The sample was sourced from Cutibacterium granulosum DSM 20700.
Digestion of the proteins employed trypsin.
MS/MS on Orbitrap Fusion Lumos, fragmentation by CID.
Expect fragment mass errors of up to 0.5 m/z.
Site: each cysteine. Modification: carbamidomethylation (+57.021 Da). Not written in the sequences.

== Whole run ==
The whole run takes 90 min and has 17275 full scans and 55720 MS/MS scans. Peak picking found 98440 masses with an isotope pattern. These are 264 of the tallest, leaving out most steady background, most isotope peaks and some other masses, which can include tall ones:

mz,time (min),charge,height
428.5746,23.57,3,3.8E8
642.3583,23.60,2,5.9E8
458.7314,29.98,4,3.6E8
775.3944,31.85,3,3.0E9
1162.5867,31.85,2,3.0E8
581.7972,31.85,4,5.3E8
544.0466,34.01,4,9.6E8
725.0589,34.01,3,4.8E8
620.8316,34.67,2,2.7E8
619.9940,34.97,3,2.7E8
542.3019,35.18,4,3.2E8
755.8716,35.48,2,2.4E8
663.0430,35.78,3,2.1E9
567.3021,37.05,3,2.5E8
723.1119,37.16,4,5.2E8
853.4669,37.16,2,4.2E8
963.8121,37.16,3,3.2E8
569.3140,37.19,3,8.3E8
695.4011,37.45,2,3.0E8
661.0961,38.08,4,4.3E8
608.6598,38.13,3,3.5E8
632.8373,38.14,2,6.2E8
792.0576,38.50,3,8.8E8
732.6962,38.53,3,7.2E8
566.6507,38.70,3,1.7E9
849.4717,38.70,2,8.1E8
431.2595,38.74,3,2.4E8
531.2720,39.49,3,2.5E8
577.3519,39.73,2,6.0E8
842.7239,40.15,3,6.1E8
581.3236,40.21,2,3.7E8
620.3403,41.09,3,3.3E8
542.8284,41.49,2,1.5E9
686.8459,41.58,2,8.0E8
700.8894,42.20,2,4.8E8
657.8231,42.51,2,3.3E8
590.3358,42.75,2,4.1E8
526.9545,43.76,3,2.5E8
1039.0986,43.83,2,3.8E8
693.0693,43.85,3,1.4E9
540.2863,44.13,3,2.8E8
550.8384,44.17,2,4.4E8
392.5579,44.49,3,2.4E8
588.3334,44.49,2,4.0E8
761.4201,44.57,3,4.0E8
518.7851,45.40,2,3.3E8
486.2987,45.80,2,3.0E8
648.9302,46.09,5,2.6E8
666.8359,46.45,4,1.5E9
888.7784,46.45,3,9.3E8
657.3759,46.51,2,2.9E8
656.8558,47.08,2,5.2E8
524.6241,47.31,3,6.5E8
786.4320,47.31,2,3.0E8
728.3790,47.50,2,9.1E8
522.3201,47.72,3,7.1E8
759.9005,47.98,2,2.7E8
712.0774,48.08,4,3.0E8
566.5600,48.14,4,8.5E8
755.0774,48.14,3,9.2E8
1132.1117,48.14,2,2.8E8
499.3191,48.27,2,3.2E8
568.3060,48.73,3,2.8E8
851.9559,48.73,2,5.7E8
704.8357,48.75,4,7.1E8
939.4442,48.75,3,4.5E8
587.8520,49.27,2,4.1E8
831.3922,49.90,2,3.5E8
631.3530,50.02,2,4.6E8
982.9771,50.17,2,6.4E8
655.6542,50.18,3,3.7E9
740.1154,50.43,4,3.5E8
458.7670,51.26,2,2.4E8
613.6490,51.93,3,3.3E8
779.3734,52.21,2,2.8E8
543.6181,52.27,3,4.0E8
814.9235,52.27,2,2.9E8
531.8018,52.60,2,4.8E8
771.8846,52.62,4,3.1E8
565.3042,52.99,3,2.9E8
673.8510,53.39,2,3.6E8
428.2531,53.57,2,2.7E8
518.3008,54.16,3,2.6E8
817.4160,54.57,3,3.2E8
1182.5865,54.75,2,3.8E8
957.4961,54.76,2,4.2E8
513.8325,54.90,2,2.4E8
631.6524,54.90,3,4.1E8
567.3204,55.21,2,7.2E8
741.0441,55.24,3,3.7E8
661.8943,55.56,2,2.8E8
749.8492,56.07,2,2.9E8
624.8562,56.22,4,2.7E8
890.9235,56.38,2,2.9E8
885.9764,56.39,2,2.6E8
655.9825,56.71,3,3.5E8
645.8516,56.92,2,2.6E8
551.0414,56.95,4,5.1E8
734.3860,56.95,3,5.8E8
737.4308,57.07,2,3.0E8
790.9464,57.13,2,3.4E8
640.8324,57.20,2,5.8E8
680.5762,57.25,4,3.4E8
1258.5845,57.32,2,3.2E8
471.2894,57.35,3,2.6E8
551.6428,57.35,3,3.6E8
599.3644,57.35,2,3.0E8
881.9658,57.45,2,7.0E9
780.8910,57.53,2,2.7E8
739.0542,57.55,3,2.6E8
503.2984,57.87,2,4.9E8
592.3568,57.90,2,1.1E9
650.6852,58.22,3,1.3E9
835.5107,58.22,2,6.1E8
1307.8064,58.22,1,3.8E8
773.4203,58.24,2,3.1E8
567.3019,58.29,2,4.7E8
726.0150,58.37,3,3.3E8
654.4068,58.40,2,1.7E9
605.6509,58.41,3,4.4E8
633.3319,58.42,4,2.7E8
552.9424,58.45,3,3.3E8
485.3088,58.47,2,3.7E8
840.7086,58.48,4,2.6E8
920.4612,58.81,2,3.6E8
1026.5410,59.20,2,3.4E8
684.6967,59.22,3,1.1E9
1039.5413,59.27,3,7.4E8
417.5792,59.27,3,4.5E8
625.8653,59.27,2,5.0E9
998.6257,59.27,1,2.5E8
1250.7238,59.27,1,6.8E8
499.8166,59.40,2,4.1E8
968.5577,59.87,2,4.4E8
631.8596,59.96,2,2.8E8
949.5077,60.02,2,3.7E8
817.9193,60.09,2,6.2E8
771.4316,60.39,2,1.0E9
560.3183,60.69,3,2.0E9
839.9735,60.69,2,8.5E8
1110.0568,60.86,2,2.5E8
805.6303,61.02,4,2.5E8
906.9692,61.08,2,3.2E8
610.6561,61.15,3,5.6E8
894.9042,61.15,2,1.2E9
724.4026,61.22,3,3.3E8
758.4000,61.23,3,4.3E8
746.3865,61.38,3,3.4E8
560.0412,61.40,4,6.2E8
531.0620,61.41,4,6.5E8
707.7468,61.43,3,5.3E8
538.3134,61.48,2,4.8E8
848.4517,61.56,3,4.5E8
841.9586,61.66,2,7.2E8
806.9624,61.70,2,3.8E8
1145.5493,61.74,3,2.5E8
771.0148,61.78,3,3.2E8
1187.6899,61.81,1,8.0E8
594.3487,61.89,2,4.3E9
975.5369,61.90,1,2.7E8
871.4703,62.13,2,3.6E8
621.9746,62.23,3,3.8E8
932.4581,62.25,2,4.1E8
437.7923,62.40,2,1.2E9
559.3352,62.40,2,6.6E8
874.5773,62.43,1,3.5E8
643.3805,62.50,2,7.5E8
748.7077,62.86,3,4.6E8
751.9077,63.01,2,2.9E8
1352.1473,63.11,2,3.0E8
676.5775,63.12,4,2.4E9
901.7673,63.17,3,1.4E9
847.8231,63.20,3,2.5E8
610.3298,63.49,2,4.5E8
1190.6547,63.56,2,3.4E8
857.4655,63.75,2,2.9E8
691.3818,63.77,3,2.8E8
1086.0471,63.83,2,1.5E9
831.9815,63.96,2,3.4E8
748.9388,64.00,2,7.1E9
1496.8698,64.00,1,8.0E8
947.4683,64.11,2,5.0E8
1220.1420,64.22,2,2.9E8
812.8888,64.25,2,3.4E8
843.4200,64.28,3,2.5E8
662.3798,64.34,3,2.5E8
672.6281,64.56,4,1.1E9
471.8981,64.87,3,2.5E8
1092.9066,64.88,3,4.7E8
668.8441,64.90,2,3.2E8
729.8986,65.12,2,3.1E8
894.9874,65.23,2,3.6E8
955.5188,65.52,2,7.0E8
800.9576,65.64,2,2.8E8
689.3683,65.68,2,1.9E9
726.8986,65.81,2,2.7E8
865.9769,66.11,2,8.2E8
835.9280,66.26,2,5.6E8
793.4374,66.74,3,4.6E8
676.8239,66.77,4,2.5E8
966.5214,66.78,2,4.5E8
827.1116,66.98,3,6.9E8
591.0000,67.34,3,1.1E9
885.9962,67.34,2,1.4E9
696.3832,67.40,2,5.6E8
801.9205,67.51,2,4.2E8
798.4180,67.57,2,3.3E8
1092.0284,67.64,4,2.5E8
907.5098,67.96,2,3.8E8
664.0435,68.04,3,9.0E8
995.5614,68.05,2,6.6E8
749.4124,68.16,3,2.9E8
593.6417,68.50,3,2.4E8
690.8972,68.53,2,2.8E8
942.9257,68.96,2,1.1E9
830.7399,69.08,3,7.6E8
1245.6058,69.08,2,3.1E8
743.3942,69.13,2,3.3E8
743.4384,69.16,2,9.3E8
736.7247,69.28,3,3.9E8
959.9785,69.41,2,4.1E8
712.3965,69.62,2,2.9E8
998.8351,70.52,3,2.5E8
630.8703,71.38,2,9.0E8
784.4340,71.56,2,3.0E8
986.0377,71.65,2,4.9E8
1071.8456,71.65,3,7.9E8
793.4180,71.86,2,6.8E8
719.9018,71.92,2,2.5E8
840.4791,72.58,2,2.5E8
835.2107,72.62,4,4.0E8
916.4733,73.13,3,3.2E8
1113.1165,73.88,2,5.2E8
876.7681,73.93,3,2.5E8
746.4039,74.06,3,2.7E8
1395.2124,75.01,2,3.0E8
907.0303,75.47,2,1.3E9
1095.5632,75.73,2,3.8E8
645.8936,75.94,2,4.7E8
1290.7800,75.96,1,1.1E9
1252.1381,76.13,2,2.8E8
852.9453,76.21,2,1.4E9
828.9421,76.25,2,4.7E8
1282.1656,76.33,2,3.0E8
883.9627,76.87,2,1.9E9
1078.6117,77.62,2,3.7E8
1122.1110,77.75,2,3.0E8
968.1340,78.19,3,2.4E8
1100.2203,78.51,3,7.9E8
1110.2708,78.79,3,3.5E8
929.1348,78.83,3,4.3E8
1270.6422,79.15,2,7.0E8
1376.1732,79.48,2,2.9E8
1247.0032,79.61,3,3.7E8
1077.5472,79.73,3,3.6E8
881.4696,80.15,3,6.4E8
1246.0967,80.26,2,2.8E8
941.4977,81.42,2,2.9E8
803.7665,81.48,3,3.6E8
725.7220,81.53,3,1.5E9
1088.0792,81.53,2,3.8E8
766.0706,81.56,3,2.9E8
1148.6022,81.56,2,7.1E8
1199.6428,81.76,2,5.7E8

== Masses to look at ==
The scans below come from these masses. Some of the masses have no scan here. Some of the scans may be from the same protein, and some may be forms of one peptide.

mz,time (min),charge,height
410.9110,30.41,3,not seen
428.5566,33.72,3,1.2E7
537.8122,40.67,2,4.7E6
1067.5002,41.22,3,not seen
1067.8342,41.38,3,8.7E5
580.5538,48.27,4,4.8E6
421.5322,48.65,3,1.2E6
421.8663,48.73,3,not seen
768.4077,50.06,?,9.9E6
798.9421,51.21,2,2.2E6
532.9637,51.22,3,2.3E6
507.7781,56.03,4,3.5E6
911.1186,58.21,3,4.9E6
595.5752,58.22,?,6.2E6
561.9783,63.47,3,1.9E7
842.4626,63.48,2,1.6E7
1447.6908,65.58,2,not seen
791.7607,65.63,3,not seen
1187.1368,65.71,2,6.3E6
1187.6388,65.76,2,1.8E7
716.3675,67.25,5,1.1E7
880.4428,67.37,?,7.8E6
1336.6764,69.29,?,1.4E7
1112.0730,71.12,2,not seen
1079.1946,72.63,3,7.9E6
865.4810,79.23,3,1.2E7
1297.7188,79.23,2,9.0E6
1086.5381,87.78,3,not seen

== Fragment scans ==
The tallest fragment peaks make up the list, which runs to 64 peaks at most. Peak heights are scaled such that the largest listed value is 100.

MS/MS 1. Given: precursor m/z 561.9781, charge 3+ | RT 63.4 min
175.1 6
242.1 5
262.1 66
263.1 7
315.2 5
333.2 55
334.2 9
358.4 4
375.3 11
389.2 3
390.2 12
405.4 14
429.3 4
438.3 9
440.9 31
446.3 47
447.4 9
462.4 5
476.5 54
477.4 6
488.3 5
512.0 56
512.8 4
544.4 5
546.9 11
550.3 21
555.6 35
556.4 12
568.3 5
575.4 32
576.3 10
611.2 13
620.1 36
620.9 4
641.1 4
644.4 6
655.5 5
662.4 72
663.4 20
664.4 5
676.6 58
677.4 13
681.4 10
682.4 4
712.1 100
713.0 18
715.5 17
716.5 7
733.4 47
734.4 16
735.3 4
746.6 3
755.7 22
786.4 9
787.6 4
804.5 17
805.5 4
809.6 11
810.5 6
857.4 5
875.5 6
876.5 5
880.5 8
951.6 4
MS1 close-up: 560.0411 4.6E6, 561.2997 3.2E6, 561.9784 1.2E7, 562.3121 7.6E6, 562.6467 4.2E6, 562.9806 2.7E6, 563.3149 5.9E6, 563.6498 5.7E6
Explained peaks: {"y1": 175.1, "y2": 262.1, "y3-H2O": 315.2, "y3": 333.2, "b7++": 405.4, "y9++": 438.3, "b8++": 440.9, "y4": 446.3, "y4 isotope": 447.4, "b9++": 476.5, "b10++": 512.0, "precursor-H2O+++": 556.4, "b5": 568.3, "y5": 575.4, "y5 isotope": 576.3, "b12++": 620.1, "y6-H2O": 644.4, "y6": 662.4, "y6 isotope": 663.4, "b13++": 676.6, "b6": 681.4, "b6 isotope": 682.4, "b14++": 712.1, "y14-H2O++ or y7-H2O": 715.5, "y7": 733.4, "y7 isotope": 734.4, "b15++": 755.7, "y8-H2O": 786.4, "y8-H2O isotope": 787.6, "y8": 804.5, "y8 isotope": 805.5, "b7": 809.6, "b7 isotope": 810.5, "y9": 875.5, "b8": 880.5, "b9": 951.6}
Peptide call: VHFALLQAAASELASR (0.99)
Protein: ATP synthase gamma chain (atpG, A0A9X5LUV8)

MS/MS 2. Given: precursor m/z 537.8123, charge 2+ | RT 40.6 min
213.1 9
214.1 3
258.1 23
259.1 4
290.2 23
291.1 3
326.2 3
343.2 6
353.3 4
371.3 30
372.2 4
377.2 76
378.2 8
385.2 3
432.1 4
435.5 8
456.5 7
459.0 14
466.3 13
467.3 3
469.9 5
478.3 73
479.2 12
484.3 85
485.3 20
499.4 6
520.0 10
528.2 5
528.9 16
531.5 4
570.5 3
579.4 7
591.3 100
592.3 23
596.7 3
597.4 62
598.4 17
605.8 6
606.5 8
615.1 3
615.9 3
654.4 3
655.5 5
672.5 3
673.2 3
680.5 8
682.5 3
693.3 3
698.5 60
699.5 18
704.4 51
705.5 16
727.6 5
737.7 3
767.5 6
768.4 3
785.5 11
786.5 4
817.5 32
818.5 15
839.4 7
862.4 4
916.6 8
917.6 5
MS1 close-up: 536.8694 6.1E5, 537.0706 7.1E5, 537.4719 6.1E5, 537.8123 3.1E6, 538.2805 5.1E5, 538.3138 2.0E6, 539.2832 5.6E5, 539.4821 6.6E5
Explained peaks: {"b3": 258.1, "y2": 290.2, "a4": 343.2, "b4-H2O": 353.3, "b4": 371.3, "b4 isotope": 372.2, "y3": 377.2, "y3 isotope": 378.2, "y8++": 459.0, "b5-H2O": 466.3, "b5-H2O isotope": 467.3, "y4": 478.3, "y4 isotope": 479.2, "b5": 484.3, "b5 isotope": 485.3, "precursor-H2O++": 528.9, "b6-H2O": 579.4, "y5": 591.3, "y5 isotope": 592.3, "b6": 597.4, "b6 isotope": 598.4, "b7-H2O": 680.5, "b7": 698.5, "b7 isotope": 699.5, "y6": 704.4, "y6 isotope": 705.5, "b8-H2O": 767.5, "b8-H2O isotope": 768.4, "b8": 785.5, "b8 isotope": 786.5, "y7": 817.5, "y7 isotope": 818.5, "y8": 916.6, "y8 isotope": 917.6}
Peptide call: SAVLLITSDR (0.99)
Protein: ATP synthase gamma chain (atpG, A0A9X5LUV8)

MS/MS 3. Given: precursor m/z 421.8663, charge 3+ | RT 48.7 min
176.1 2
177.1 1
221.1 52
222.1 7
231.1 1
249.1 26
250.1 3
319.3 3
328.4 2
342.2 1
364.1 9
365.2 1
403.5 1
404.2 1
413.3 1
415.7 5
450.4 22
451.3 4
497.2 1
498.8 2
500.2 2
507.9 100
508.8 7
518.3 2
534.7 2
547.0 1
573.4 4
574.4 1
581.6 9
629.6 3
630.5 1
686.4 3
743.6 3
Explained peaks: {"a2": 221.1, "b2": 249.1, "y5-H2O++": 319.3, "b3": 364.1, "b3 isotope": 365.2, "precursor-H2O+++": 415.7, "y7++": 450.4, "y8++": 507.9, "y9++": 581.6}
Peptide call: TFDPFHDIDR via the M+1 peak (0.99)
Protein: Heat-shock protein Hsp20 (L860_01850, A0A9X5LW50)

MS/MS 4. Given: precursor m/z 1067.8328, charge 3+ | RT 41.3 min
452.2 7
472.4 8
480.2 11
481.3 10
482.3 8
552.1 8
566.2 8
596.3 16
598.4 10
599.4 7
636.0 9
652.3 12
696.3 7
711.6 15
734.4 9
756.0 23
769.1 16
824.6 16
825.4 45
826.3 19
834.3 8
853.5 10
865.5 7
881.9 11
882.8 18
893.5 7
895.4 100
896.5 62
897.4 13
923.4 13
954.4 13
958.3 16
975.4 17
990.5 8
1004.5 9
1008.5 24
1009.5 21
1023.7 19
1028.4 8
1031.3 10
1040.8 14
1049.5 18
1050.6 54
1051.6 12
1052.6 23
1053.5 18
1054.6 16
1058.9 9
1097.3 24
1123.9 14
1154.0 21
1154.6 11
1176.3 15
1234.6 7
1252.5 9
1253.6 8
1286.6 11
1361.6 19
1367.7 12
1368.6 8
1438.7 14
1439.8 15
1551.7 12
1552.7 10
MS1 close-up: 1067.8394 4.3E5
Explained peaks: {"a5": 452.2, "b5": 480.2, "y4": 481.3, "y5": 596.3, "b7": 652.3, "b15++": 769.1, "b16++": 825.4, "b17++": 881.9, "y8": 895.4, "y8 isotope": 896.5, "b10": 923.4, "y17++": 958.3, "y9-H2O": 990.5, "y9": 1008.5, "b11": 1052.6, "b11 isotope": 1053.5, "b21++": 1097.3, "b22++": 1154.0, "y11-H2O": 1234.6, "y11": 1252.5, "y11 isotope": 1253.6, "b13": 1286.6, "y25++": 1361.6, "y12": 1367.7, "y12 isotope": 1368.6, "y13": 1438.7, "y13 isotope": 1439.8, "y14": 1551.7, "y14 isotope": 1552.7}
Peptide call: ADGVHATAEAEPHHLLLADEDIPSDDGNYK via the M+1 peak (0.99)
Protein: Dihydroorotase (pyrC, A0A9X5LU55)

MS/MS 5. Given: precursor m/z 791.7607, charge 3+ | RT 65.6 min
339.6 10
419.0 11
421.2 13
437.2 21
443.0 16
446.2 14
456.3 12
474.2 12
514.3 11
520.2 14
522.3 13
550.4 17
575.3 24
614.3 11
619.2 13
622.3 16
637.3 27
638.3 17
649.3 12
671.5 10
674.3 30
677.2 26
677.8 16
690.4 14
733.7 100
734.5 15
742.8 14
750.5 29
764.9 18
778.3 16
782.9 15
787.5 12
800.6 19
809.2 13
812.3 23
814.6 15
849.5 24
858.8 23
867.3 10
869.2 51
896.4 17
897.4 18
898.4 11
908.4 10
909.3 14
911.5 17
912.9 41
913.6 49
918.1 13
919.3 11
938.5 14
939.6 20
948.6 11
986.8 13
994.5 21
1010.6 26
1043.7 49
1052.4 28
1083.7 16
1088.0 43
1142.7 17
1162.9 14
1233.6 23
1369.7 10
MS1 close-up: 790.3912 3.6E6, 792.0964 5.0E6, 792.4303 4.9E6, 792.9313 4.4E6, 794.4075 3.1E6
Explained peaks: {"b5": 550.4, "b6-H2O": 619.2, "b6": 637.3, "y6": 671.5, "y13++": 677.2, "y14++": 733.7, "y15++": 782.9, "b8": 809.2, "y17++": 869.2, "b9": 908.4, "y18++": 912.9, "y9": 938.5, "y19++": 994.5}
Peptide call: ISADYSDGVLSLTIPVAEAAKPR (0.90)
Protein: Heat-shock protein Hsp20 (L860_01850, A0A9X5LW50)

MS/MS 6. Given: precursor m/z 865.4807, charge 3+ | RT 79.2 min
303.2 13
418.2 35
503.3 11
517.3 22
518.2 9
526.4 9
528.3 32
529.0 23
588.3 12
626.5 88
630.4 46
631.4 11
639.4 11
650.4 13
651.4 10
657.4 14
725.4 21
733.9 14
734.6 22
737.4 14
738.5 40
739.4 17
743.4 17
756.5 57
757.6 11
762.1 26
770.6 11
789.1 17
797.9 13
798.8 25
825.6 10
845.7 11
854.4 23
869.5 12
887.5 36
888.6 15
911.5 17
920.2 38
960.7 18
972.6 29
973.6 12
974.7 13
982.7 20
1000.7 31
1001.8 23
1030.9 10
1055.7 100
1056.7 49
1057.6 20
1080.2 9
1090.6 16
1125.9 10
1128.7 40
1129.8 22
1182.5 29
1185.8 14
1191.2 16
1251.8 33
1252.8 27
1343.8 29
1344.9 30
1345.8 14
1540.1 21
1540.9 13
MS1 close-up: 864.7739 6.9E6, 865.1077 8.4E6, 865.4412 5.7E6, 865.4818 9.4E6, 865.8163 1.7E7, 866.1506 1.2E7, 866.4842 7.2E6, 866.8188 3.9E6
Explained peaks: {"y3": 303.2, "y4": 418.2, "y5": 517.3, "y5 isotope": 518.2, "b5-H2O": 526.4, "y10++": 528.3, "y12++": 626.5, "y6": 630.4, "y6 isotope": 631.4, "b6-H2O": 639.4, "b6": 657.4, "y15++": 733.9, "b7-H2O": 738.5, "b7-H2O isotope": 739.4, "y7": 743.4, "b7": 756.5, "b7 isotope": 757.6, "b15++": 770.6, "y16-H2O++": 789.1, "y16++": 797.9, "b8-H2O": 869.5, "b8": 887.5, "b8 isotope": 888.6, "y18++": 920.2, "y19-H2O++": 960.7, "a9": 972.6, "b9": 1000.7, "b9 isotope": 1001.8, "b20-H2O++": 1030.9, "y10": 1055.7, "y10 isotope": 1056.7, "b21-H2O++": 1080.2, "b10": 1128.7, "b10 isotope": 1129.8, "b11": 1185.8, "y12": 1251.8, "y12 isotope": 1252.8, "b13": 1343.8, "b13 isotope": 1344.9}
Peptide call: TLLTDLVMLQGGTPVPSQILVDAGR (0.99)
Protein: Dihydroorotase (pyrC, A0A9X5LU55)

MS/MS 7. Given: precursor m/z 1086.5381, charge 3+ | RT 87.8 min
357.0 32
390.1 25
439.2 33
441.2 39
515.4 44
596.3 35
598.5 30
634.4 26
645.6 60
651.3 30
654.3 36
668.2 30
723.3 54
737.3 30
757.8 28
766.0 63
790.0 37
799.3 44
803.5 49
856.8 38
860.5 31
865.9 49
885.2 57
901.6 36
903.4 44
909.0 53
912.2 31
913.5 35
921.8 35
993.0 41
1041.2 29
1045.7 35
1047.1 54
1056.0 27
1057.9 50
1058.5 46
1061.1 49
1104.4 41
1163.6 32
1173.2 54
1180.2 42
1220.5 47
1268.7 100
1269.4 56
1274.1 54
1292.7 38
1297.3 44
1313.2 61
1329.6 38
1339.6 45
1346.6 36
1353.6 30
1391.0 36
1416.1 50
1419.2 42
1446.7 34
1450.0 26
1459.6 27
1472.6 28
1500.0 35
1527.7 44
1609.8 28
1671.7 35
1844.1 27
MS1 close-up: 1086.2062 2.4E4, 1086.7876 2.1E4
Explained peaks: nothing assigned
Peptide call: no reliable match

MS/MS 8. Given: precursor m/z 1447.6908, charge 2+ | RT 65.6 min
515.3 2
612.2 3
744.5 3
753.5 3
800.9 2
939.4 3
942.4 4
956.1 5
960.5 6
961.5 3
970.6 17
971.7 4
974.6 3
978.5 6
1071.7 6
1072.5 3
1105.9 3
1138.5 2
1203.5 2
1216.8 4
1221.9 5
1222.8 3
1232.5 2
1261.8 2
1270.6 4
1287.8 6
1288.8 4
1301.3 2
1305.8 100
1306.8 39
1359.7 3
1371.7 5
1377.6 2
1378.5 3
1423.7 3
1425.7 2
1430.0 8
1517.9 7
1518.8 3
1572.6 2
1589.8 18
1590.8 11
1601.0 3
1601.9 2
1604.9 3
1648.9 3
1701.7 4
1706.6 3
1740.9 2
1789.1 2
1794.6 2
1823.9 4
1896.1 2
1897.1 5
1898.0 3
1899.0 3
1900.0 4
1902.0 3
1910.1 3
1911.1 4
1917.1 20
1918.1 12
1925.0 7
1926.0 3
Explained peaks: {"y6": 744.5, "b9-H2O": 960.5, "y8": 970.6, "y8 isotope": 971.7, "b9": 978.5, "y9": 1071.7, "y9 isotope": 1072.5, "y11-H2O": 1287.8, "y11": 1305.8, "y11 isotope": 1306.8, "b13-H2O": 1359.7, "b13": 1377.6, "y13": 1517.9, "y13 isotope": 1518.8, "b15": 1589.8, "b15 isotope": 1590.8, "y14": 1604.9, "b17": 1823.9, "y17": 1917.1, "y17 isotope": 1918.1, "b18": 1925.0, "b18 isotope": 1926.0}
Peptide call: GGWTTICAMPNTSPDPHTPELLTELR (0.90)
Protein: Dihydroorotase (pyrC, A0A9X5LU55)

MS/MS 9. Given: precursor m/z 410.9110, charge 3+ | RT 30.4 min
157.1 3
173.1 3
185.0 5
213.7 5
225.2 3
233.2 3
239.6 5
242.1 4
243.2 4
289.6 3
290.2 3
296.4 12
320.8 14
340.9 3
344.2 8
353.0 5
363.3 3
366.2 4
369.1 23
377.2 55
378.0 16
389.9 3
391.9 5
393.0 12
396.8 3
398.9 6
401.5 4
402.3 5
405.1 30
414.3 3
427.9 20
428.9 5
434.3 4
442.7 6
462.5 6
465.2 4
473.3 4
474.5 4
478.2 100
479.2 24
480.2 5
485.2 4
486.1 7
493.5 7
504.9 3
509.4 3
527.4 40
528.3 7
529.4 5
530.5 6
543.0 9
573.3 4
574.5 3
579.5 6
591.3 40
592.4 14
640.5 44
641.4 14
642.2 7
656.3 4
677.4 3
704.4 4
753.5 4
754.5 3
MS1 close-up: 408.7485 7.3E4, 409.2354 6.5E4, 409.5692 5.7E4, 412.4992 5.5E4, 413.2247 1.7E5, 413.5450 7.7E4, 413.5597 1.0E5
Against scan 2, the neutral mass is about 156.10 Da heavier. The peaks in common include that scan's y2, y3, y4, y5 and y6. Moved by the same mass: scan 2's b3 to 414.3 (b4 here), b4 to 527.4 (b5 here), b5 to 640.5 (b6 here), b6 to 753.5 (b7 here).
Explained peaks: {"y1-H2O": 157.1, "y2": 290.2, "y5++": 296.4, "b6++": 320.8, "y3": 377.2, "precursor-H2O+++": 405.1, "b4": 414.3, "b8++": 427.9, "y4": 478.2, "y4 isotope": 479.2, "b5": 527.4, "b5 isotope": 528.3, "y5": 591.3, "y5 isotope": 592.4, "b6": 640.5, "b6 isotope": 641.4, "y6": 704.4, "b7": 753.5}
Peptide call: RSAVLLITSDR (0.99)
Protein: ATP synthase gamma chain (atpG, A0A9X5LUV8)

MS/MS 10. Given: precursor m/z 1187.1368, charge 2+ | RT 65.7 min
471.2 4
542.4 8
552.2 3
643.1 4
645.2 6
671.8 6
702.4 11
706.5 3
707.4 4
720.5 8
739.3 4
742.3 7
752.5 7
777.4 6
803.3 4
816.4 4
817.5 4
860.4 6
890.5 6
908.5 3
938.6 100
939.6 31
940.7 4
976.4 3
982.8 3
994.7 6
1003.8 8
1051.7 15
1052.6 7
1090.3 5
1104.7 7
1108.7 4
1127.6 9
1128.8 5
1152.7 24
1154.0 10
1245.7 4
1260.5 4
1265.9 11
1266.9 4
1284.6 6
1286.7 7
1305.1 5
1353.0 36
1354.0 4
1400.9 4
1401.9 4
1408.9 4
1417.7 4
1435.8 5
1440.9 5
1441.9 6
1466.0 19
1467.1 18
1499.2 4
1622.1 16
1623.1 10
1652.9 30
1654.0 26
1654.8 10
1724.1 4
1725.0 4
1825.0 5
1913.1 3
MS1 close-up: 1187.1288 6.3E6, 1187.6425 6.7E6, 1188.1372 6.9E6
Explained peaks: {"y4": 471.2, "y5": 542.4, "b7": 752.5, "b9-H2O": 890.5, "b9": 908.5, "y9": 938.6, "y9 isotope": 939.6, "b10-H2O": 1003.8, "y10": 1051.7, "y10 isotope": 1052.6, "b11": 1108.7, "y11": 1152.7, "y12": 1265.9, "y12 isotope": 1266.9, "y13": 1353.0, "y13 isotope": 1354.0, "b14-H2O": 1417.7, "b14": 1435.8, "y14": 1466.0, "y14 isotope": 1467.1, "y16": 1622.1, "y16 isotope": 1623.1}
Peptide call: ISADYSDGVLSLTIPVAEAAKPR (0.99)
Protein: Heat-shock protein Hsp20 (L860_01850, A0A9X5LW50)

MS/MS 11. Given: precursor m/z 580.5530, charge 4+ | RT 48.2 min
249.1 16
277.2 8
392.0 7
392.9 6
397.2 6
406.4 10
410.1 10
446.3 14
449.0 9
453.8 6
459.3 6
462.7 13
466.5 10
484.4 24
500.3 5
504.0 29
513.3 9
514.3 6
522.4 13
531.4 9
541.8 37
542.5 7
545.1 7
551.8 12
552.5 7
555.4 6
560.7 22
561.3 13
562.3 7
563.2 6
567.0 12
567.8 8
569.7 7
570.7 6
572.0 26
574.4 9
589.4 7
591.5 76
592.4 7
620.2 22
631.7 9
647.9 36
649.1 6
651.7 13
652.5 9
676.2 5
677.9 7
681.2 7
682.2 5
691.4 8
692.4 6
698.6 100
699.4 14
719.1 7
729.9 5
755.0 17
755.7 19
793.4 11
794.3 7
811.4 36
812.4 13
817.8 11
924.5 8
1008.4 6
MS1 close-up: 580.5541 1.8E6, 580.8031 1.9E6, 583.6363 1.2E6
Explained peaks: {"b7++": 406.4, "b8++": 462.7, "y9++": 484.4, "b9++": 513.3, "y10++": 541.8, "y11++": 591.5, "y12++": 647.9, "y13++": 698.6, "y14++": 755.0, "b7-H2O": 793.4, "b7-H2O isotope": 794.3, "b7": 811.4, "b7 isotope": 812.4, "b8": 924.5}
Peptide call: EVHGDCILTLVDGAVVHSNRK (0.90)
Protein: Dihydroorotase (pyrC, A0A9X5LU55)

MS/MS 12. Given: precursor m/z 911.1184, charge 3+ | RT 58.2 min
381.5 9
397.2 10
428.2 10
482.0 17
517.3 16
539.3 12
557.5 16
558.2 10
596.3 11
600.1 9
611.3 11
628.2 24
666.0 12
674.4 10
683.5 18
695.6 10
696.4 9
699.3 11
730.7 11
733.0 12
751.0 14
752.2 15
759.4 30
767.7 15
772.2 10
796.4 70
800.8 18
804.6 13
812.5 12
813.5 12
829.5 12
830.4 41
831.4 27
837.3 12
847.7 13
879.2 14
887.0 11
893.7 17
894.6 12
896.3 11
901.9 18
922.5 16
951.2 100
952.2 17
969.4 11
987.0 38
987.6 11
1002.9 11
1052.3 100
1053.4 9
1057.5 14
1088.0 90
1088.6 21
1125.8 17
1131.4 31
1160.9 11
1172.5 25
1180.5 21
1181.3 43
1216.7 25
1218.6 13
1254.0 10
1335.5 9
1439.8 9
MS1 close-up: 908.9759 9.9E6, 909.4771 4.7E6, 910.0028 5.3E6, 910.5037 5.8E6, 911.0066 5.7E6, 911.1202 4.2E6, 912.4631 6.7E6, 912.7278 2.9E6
Explained peaks: nothing assigned
Peptide call: unknown

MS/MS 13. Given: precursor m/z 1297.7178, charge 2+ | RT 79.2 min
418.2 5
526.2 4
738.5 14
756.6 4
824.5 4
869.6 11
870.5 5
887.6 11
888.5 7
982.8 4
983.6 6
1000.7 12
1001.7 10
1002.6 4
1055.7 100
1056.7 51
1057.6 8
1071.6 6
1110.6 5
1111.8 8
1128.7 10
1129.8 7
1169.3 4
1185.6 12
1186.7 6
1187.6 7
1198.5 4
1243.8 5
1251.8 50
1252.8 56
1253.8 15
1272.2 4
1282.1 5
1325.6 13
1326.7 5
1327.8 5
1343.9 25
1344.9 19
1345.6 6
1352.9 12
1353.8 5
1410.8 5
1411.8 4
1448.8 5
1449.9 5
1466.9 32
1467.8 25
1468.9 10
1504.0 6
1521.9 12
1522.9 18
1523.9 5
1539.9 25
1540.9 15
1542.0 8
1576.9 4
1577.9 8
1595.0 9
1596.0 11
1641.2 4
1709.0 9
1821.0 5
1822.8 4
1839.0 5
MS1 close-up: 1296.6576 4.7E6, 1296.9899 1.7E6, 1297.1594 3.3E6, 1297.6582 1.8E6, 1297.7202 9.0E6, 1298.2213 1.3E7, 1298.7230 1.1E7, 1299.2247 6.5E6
Same neutral mass as scan 6, in a different charge state and at about the same time. Shared peaks include scan 6's b8, b9, b10, b11, b13, y4, y10 and y12.
Explained peaks: {"y4": 418.2, "b7-H2O": 738.5, "b7": 756.6, "b8-H2O": 869.6, "b8-H2O isotope": 870.5, "b8": 887.6, "b8 isotope": 888.5, "b9-H2O": 982.8, "b9-NH3": 983.6, "b9": 1000.7, "y10": 1055.7, "y10 isotope": 1056.7, "b10-H2O": 1110.6, "b10-NH3": 1111.8, "b10": 1128.7, "b10 isotope": 1129.8, "b11": 1185.6, "b11 isotope": 1186.7, "y12": 1251.8, "b13": 1343.9, "b13 isotope": 1344.9, "y13": 1352.9, "y13 isotope": 1353.8, "y15-H2O": 1448.8, "y15-NH3": 1449.9, "y15": 1466.9, "y15 isotope": 1467.8, "b15-H2O": 1521.9, "b15-NH3": 1522.9, "b15-NH3 isotope": 1523.9, "b15": 1539.9, "b15 isotope": 1540.9, "y16-H2O": 1576.9, "y16-NH3": 1577.9, "y16": 1595.0, "y18-H2O": 1821.0, "y18": 1839.0}
Peptide call: TLLTDLVMLQGGTPVPSQILVDAGR (0.90)
Protein: Dihydroorotase (pyrC, A0A9X5LU55)

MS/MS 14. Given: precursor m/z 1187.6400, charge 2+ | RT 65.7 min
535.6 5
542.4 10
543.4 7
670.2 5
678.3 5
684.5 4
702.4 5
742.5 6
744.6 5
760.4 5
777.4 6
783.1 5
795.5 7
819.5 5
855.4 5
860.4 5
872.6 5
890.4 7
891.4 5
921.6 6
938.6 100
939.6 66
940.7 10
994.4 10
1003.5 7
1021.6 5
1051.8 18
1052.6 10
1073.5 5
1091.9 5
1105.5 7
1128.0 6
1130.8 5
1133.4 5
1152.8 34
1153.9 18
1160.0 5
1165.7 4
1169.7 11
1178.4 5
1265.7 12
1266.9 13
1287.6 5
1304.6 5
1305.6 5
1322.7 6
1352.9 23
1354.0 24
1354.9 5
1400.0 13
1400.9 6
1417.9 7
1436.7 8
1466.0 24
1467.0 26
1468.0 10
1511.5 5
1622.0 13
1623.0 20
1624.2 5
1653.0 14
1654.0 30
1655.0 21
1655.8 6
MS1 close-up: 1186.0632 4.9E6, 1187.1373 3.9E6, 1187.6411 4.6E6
Explained peaks: {"y5": 542.4, "y7": 742.5, "y15++": 783.1, "b9-H2O": 890.4, "y9-NH3": 921.6, "y9": 938.6, "y9 isotope": 939.6, "y19++": 994.4, "b10-H2O": 1003.5, "b10": 1021.6, "y10": 1051.8, "y10 isotope": 1052.6, "y22++": 1130.8, "y11": 1152.8, "y11 isotope": 1153.9, "y12": 1265.7, "b13": 1322.7, "y13": 1352.9, "y13 isotope": 1354.0, "b14-H2O": 1417.9, "y14": 1466.0, "y14 isotope": 1467.0, "y16": 1622.0}
Peptide call: ISADYSDGVLSLTIPVAEAAKPR via the M+1 peak (0.99)
Protein: Heat-shock protein Hsp20 (L860_01850, A0A9X5LW50)

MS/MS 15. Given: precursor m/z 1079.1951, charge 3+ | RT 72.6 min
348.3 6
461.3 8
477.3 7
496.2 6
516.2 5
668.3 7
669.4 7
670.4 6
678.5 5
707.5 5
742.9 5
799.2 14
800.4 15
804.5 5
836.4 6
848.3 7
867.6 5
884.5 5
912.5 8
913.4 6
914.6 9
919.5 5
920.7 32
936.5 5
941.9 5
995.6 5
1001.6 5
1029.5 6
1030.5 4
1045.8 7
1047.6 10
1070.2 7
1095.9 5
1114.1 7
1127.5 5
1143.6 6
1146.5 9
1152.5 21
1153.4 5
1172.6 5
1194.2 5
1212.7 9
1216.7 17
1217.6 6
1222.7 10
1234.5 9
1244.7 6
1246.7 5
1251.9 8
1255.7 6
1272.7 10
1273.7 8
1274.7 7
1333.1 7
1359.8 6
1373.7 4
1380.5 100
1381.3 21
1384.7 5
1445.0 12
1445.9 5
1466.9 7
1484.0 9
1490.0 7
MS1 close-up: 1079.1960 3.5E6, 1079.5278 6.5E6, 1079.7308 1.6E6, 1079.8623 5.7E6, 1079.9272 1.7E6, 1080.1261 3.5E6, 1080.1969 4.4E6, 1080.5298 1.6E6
Explained peaks: {"b3": 348.3, "b4": 477.3, "y6": 707.5, "y13++": 799.2, "b7": 804.5, "y7": 836.4, "y14++": 867.6, "y24+++": 920.7, "b10-H2O": 1029.5, "b10-H2O isotope": 1030.5, "y17++": 1045.8, "b10": 1047.6, "b11": 1146.5, "y20++": 1152.5, "y21++": 1216.7, "y24++": 1380.5, "y11": 1384.7, "y25++": 1445.0, "y12": 1484.0}
Peptide call: SFLEPTEEGGVDQIHIVYTHFESMLTQK (0.99)
Protein: ATP synthase gamma chain (atpG, A0A9X5LUV8)

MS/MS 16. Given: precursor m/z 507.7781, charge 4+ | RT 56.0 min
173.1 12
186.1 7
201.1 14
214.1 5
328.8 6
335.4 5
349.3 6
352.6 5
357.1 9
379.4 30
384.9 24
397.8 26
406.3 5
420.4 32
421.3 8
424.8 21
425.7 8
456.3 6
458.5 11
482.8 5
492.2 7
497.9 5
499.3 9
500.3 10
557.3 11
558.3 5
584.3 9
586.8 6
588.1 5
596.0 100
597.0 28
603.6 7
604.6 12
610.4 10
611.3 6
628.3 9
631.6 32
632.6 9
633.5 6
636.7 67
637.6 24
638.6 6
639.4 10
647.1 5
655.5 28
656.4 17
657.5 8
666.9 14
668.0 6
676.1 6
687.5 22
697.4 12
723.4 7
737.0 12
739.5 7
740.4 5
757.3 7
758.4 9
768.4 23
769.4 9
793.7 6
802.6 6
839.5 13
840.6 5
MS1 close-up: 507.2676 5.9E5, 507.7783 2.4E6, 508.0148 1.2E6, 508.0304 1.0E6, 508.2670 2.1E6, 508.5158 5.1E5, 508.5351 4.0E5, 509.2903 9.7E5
Explained peaks: {"a2": 173.1, "b2": 201.1, "y11+++": 424.8, "b10++": 456.3, "y12+++": 458.5, "b6": 557.3, "y10++": 588.1, "y11++": 636.7, "b8": 757.3, "b16++": 802.6}
Peptide call: SLDGALVTPGLVDLHDHLR (0.90)
Protein: Dihydroorotase (pyrC, A0A9X5LU55)

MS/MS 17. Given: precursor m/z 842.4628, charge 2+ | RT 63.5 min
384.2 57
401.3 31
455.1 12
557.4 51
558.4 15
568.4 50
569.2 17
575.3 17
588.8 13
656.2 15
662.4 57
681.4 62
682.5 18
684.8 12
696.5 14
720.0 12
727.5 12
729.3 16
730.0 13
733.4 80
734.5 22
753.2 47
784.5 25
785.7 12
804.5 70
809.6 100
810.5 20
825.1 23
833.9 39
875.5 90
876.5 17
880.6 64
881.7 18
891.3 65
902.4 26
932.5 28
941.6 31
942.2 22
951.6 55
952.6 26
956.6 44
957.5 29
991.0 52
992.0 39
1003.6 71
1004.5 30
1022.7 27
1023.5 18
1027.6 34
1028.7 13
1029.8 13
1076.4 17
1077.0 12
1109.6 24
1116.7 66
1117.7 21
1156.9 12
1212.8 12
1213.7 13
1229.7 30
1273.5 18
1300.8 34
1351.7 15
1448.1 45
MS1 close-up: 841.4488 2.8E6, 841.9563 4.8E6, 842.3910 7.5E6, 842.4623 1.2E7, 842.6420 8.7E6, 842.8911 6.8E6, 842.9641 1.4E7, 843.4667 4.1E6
The same neutral mass as scan 1, at another charge and at about the same time. Recurring here: scan 1's b7, b8, b9, y5, y6, y7, y8 and y9.
Explained peaks: {"b3": 384.2, "b5": 568.4, "b5 isotope": 569.2, "y5": 575.3, "y6": 662.4, "b6": 681.4, "b6 isotope": 682.5, "y7": 733.4, "y7 isotope": 734.5, "y8": 804.5, "b7": 809.6, "b7 isotope": 810.5, "precursor-H2O++": 833.9, "y9": 875.5, "y9 isotope": 876.5, "b8": 880.6, "b8 isotope": 881.7, "b9": 951.6, "b9 isotope": 952.6, "y10": 1003.6, "y10 isotope": 1004.5, "b10": 1022.7, "b10 isotope": 1023.5, "b11": 1109.6, "y11": 1116.7, "y11 isotope": 1117.7, "y12": 1229.7, "y13": 1300.8, "b13": 1351.7}
Peptide call: VHFALLQAAASELASR (0.99)
Protein: ATP synthase gamma chain (atpG, A0A9X5LUV8)

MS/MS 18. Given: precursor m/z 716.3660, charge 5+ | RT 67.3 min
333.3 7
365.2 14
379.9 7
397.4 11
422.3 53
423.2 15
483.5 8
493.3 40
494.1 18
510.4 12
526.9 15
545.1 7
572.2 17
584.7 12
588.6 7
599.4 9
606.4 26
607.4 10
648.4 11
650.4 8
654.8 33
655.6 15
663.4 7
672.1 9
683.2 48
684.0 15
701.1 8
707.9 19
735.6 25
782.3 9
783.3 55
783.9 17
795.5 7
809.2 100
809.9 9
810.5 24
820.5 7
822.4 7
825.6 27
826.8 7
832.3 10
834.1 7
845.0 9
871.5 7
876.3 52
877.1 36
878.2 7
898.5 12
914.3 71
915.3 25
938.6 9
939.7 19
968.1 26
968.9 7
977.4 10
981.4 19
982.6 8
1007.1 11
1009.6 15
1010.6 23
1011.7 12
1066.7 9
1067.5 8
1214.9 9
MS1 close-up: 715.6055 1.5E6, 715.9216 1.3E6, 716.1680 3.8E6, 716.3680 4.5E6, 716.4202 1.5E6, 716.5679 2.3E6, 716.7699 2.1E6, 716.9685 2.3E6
Explained peaks: {"y2": 333.3, "b7++": 379.9, "y8++": 483.5, "y9++": 526.9, "b16+++": 572.2, "y4": 599.4, "y17+++": 654.8, "y12++": 683.2, "b14++": 735.6, "y14++": 783.3, "y6 or b15++": 809.2, "y15++": 876.3, "b17++": 914.3, "y17++": 981.4, "b18++": 1007.1}
Peptide call: HVHATIVGEHGDSEFPLWSIAQISGVPIHEWK via the M+1 peak (0.85)
Protein: L-lactate dehydrogenase (ldh, U1FA75)

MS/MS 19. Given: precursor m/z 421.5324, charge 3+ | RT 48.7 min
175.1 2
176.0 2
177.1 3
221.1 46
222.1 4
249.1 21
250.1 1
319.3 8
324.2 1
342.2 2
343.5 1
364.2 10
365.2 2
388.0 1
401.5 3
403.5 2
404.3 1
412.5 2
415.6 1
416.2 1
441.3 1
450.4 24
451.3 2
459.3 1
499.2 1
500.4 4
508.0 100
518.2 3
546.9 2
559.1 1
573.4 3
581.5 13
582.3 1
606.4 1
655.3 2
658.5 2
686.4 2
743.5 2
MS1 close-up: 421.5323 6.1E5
Explained peaks: {"a2": 221.1, "b2": 249.1, "y5-H2O++": 319.3, "b3": 364.2, "b3 isotope": 365.2, "y7++": 450.4, "y8++": 508.0, "y4": 518.2, "y9++": 581.5, "y5": 655.3}
Peptide call: TFDPFHDIDR (0.99)
Protein: Heat-shock protein Hsp20 (L860_01850, A0A9X5LW50)

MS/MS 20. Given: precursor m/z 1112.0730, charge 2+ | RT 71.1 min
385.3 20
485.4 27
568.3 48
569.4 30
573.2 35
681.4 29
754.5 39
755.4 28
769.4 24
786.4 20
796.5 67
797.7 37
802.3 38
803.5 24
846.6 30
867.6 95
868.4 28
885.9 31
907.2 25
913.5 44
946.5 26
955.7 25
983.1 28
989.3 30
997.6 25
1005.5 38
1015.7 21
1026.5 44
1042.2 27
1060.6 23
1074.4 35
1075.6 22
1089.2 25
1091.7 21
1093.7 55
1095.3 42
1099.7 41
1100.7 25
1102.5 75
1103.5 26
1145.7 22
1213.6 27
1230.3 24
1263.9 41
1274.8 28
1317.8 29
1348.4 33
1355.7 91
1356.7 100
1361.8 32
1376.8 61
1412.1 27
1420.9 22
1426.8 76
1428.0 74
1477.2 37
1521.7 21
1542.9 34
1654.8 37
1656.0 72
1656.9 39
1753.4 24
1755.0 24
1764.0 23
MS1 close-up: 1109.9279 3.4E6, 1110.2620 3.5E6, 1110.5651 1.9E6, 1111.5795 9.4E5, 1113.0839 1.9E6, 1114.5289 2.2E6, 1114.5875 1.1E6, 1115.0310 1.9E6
Explained peaks: {"b5": 568.3, "b6": 681.4, "y8-NH3": 769.4, "y8": 786.4, "b7": 796.5, "b7 isotope": 797.7, "b8": 867.6, "b8 isotope": 868.4, "b9-H2O": 946.5, "y10-NH3": 997.6, "precursor-H2O++": 1102.5, "y13": 1355.7, "y14": 1426.8, "y14 isotope": 1428.0, "y16": 1654.8}
Peptide call: IAFHVLDAPDEEVGALADALR via the M+1 peak (0.85)
Protein: Recombination protein RecR (recR, U1FD56)

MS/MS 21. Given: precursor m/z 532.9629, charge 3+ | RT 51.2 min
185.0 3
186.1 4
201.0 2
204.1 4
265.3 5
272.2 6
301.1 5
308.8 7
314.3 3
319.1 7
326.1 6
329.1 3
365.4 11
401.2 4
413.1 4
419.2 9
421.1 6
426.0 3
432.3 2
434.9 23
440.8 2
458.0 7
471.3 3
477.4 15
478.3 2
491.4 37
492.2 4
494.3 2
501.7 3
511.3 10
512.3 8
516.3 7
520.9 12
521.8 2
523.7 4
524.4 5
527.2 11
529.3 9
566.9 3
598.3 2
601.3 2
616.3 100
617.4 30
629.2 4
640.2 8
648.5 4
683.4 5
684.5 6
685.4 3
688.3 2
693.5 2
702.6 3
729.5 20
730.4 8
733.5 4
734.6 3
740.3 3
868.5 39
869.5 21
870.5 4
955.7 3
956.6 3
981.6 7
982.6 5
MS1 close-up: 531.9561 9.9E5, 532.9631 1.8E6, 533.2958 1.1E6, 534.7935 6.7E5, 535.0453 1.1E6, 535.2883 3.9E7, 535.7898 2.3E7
Explained peaks: {"y2": 204.1, "y3": 319.1, "y7++": 365.4, "y4": 432.3, "b9++": 434.9, "y10++": 458.0, "b4": 471.3, "b10++": 491.4, "y5-H2O": 511.3, "precursor-H2O+++": 527.2, "y5": 529.3, "y6-H2O": 598.3, "y6": 616.3, "y6 isotope": 617.4, "b13++": 640.2, "b6": 683.4, "y7": 729.5, "y7 isotope": 730.4, "b7": 740.3, "b9": 868.5, "b9 isotope": 869.5, "b10": 981.6, "b10 isotope": 982.6}
Peptide call: GLYHVLGGAISPLDGK (0.99)
Protein: Recombination protein RecR (recR, U1FD56)

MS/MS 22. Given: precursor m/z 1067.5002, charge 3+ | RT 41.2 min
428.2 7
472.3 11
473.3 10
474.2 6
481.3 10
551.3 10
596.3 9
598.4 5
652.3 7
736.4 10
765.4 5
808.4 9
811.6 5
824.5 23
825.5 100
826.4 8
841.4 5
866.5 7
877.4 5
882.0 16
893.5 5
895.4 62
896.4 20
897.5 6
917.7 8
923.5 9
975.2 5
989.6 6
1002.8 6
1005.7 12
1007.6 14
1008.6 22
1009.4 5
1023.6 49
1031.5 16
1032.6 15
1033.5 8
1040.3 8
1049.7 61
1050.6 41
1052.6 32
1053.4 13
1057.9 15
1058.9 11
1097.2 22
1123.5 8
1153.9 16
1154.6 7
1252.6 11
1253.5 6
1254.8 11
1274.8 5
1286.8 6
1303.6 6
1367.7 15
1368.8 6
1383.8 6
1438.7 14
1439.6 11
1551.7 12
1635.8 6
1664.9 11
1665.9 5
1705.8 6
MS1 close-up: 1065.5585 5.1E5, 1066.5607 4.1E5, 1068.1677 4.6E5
Explained peaks: {"y4": 481.3, "b6": 551.3, "y5": 596.3, "b7": 652.3, "b16++": 825.5, "y8-H2O": 877.4, "b17++": 882.0, "y8": 895.4, "y8 isotope": 896.4, "b18++": 917.7, "b10": 923.5, "b19++": 975.2, "y28+++": 1005.7, "y9": 1008.6, "b11": 1052.6, "b11 isotope": 1053.4, "b21++": 1097.2, "y10": 1123.5, "b22++": 1153.9, "y11": 1252.6, "y11 isotope": 1253.5, "b13": 1286.8, "y12": 1367.7, "y12 isotope": 1368.8, "y13": 1438.7, "y13 isotope": 1439.6, "y14": 1551.7, "y15": 1664.9, "y15 isotope": 1665.9}
Peptide call: ADGVHATAEAEPHHLLLADEDIPSDDGNYK (0.99)
Protein: Dihydroorotase (pyrC, A0A9X5LU55)

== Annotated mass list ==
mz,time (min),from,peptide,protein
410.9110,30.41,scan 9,RSAVLLITSDR,atpG
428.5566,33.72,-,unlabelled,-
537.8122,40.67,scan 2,SAVLLITSDR,atpG
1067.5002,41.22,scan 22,ADGVHATAEAEPHHLLLADEDIPSDDGNYK,pyrC
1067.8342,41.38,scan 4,ADGVHATAEAEPHHLLLADEDIPSDDGNYK via the M+1 peak,pyrC
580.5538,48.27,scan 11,EVHGDCILTLVDGAVVHSNRK,pyrC
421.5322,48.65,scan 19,TFDPFHDIDR,Heat-shock protein Hsp20 (A0A9X5LW50)
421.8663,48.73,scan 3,TFDPFHDIDR via the M+1 peak,Heat-shock protein Hsp20 (A0A9X5LW50)
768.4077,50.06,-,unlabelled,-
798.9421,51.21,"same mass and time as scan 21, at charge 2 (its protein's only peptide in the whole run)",GLYHVLGGAISPLDGK,recR (rests on one peptide)
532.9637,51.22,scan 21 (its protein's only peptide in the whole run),GLYHVLGGAISPLDGK,recR (rests on one peptide)
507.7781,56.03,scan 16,SLDGALVTPGLVDLHDHLR,pyrC
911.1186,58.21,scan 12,unlabelled,-
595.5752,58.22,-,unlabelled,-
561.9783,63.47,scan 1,VHFALLQAAASELASR,atpG
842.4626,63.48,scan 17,VHFALLQAAASELASR,atpG
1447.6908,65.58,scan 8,GGWTTICAMPNTSPDPHTPELLTELR,pyrC
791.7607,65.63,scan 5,ISADYSDGVLSLTIPVAEAAKPR,Heat-shock protein Hsp20 (A0A9X5LW50)
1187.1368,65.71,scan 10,ISADYSDGVLSLTIPVAEAAKPR,Heat-shock protein Hsp20 (A0A9X5LW50)
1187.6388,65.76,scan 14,ISADYSDGVLSLTIPVAEAAKPR via the M+1 peak,Heat-shock protein Hsp20 (A0A9X5LW50)
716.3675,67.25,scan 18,HVHATIVGEHGDSEFPLWSIAQISGVPIHEWK via the M+1 peak,ldh
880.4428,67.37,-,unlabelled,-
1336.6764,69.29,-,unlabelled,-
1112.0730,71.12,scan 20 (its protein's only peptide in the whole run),IAFHVLDAPDEEVGALADALR via the M+1 peak,recR (rests on one peptide)
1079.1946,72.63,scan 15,SFLEPTEEGGVDQIHIVYTHFESMLTQK,atpG
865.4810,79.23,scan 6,TLLTDLVMLQGGTPVPSQILVDAGR,pyrC
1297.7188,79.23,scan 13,TLLTDLVMLQGGTPVPSQILVDAGR,pyrC
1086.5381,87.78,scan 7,unlabelled,-

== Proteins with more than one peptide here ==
- Scans 1, 2, 9, 15 and 17: 4 peptides of ATP synthase gamma chain (atpG, A0A9X5LUV8). These scans cover residues 76-86, 158-185 and 258-273 of its 324 residues.
- Scans 3, 5, 10, 14 and 19: 2 peptides of Heat-shock protein Hsp20 (L860_01850, A0A9X5LW50). These scans cover residues 4-13 and 102-124 of its 139 residues.
- Scans 4, 6, 8, 11, 13, 16 and 22: 5 peptides of Dihydroorotase (pyrC, A0A9X5LU55). These scans cover residues 4-28, 49-67, 87-112, 250-279 and 410-430 of its 433 residues.
- Scans 20 and 21: 2 peptides of Recombination protein RecR (recR, U1FD56). These scans cover residues 27-47 and 101-116 of its 201 residues.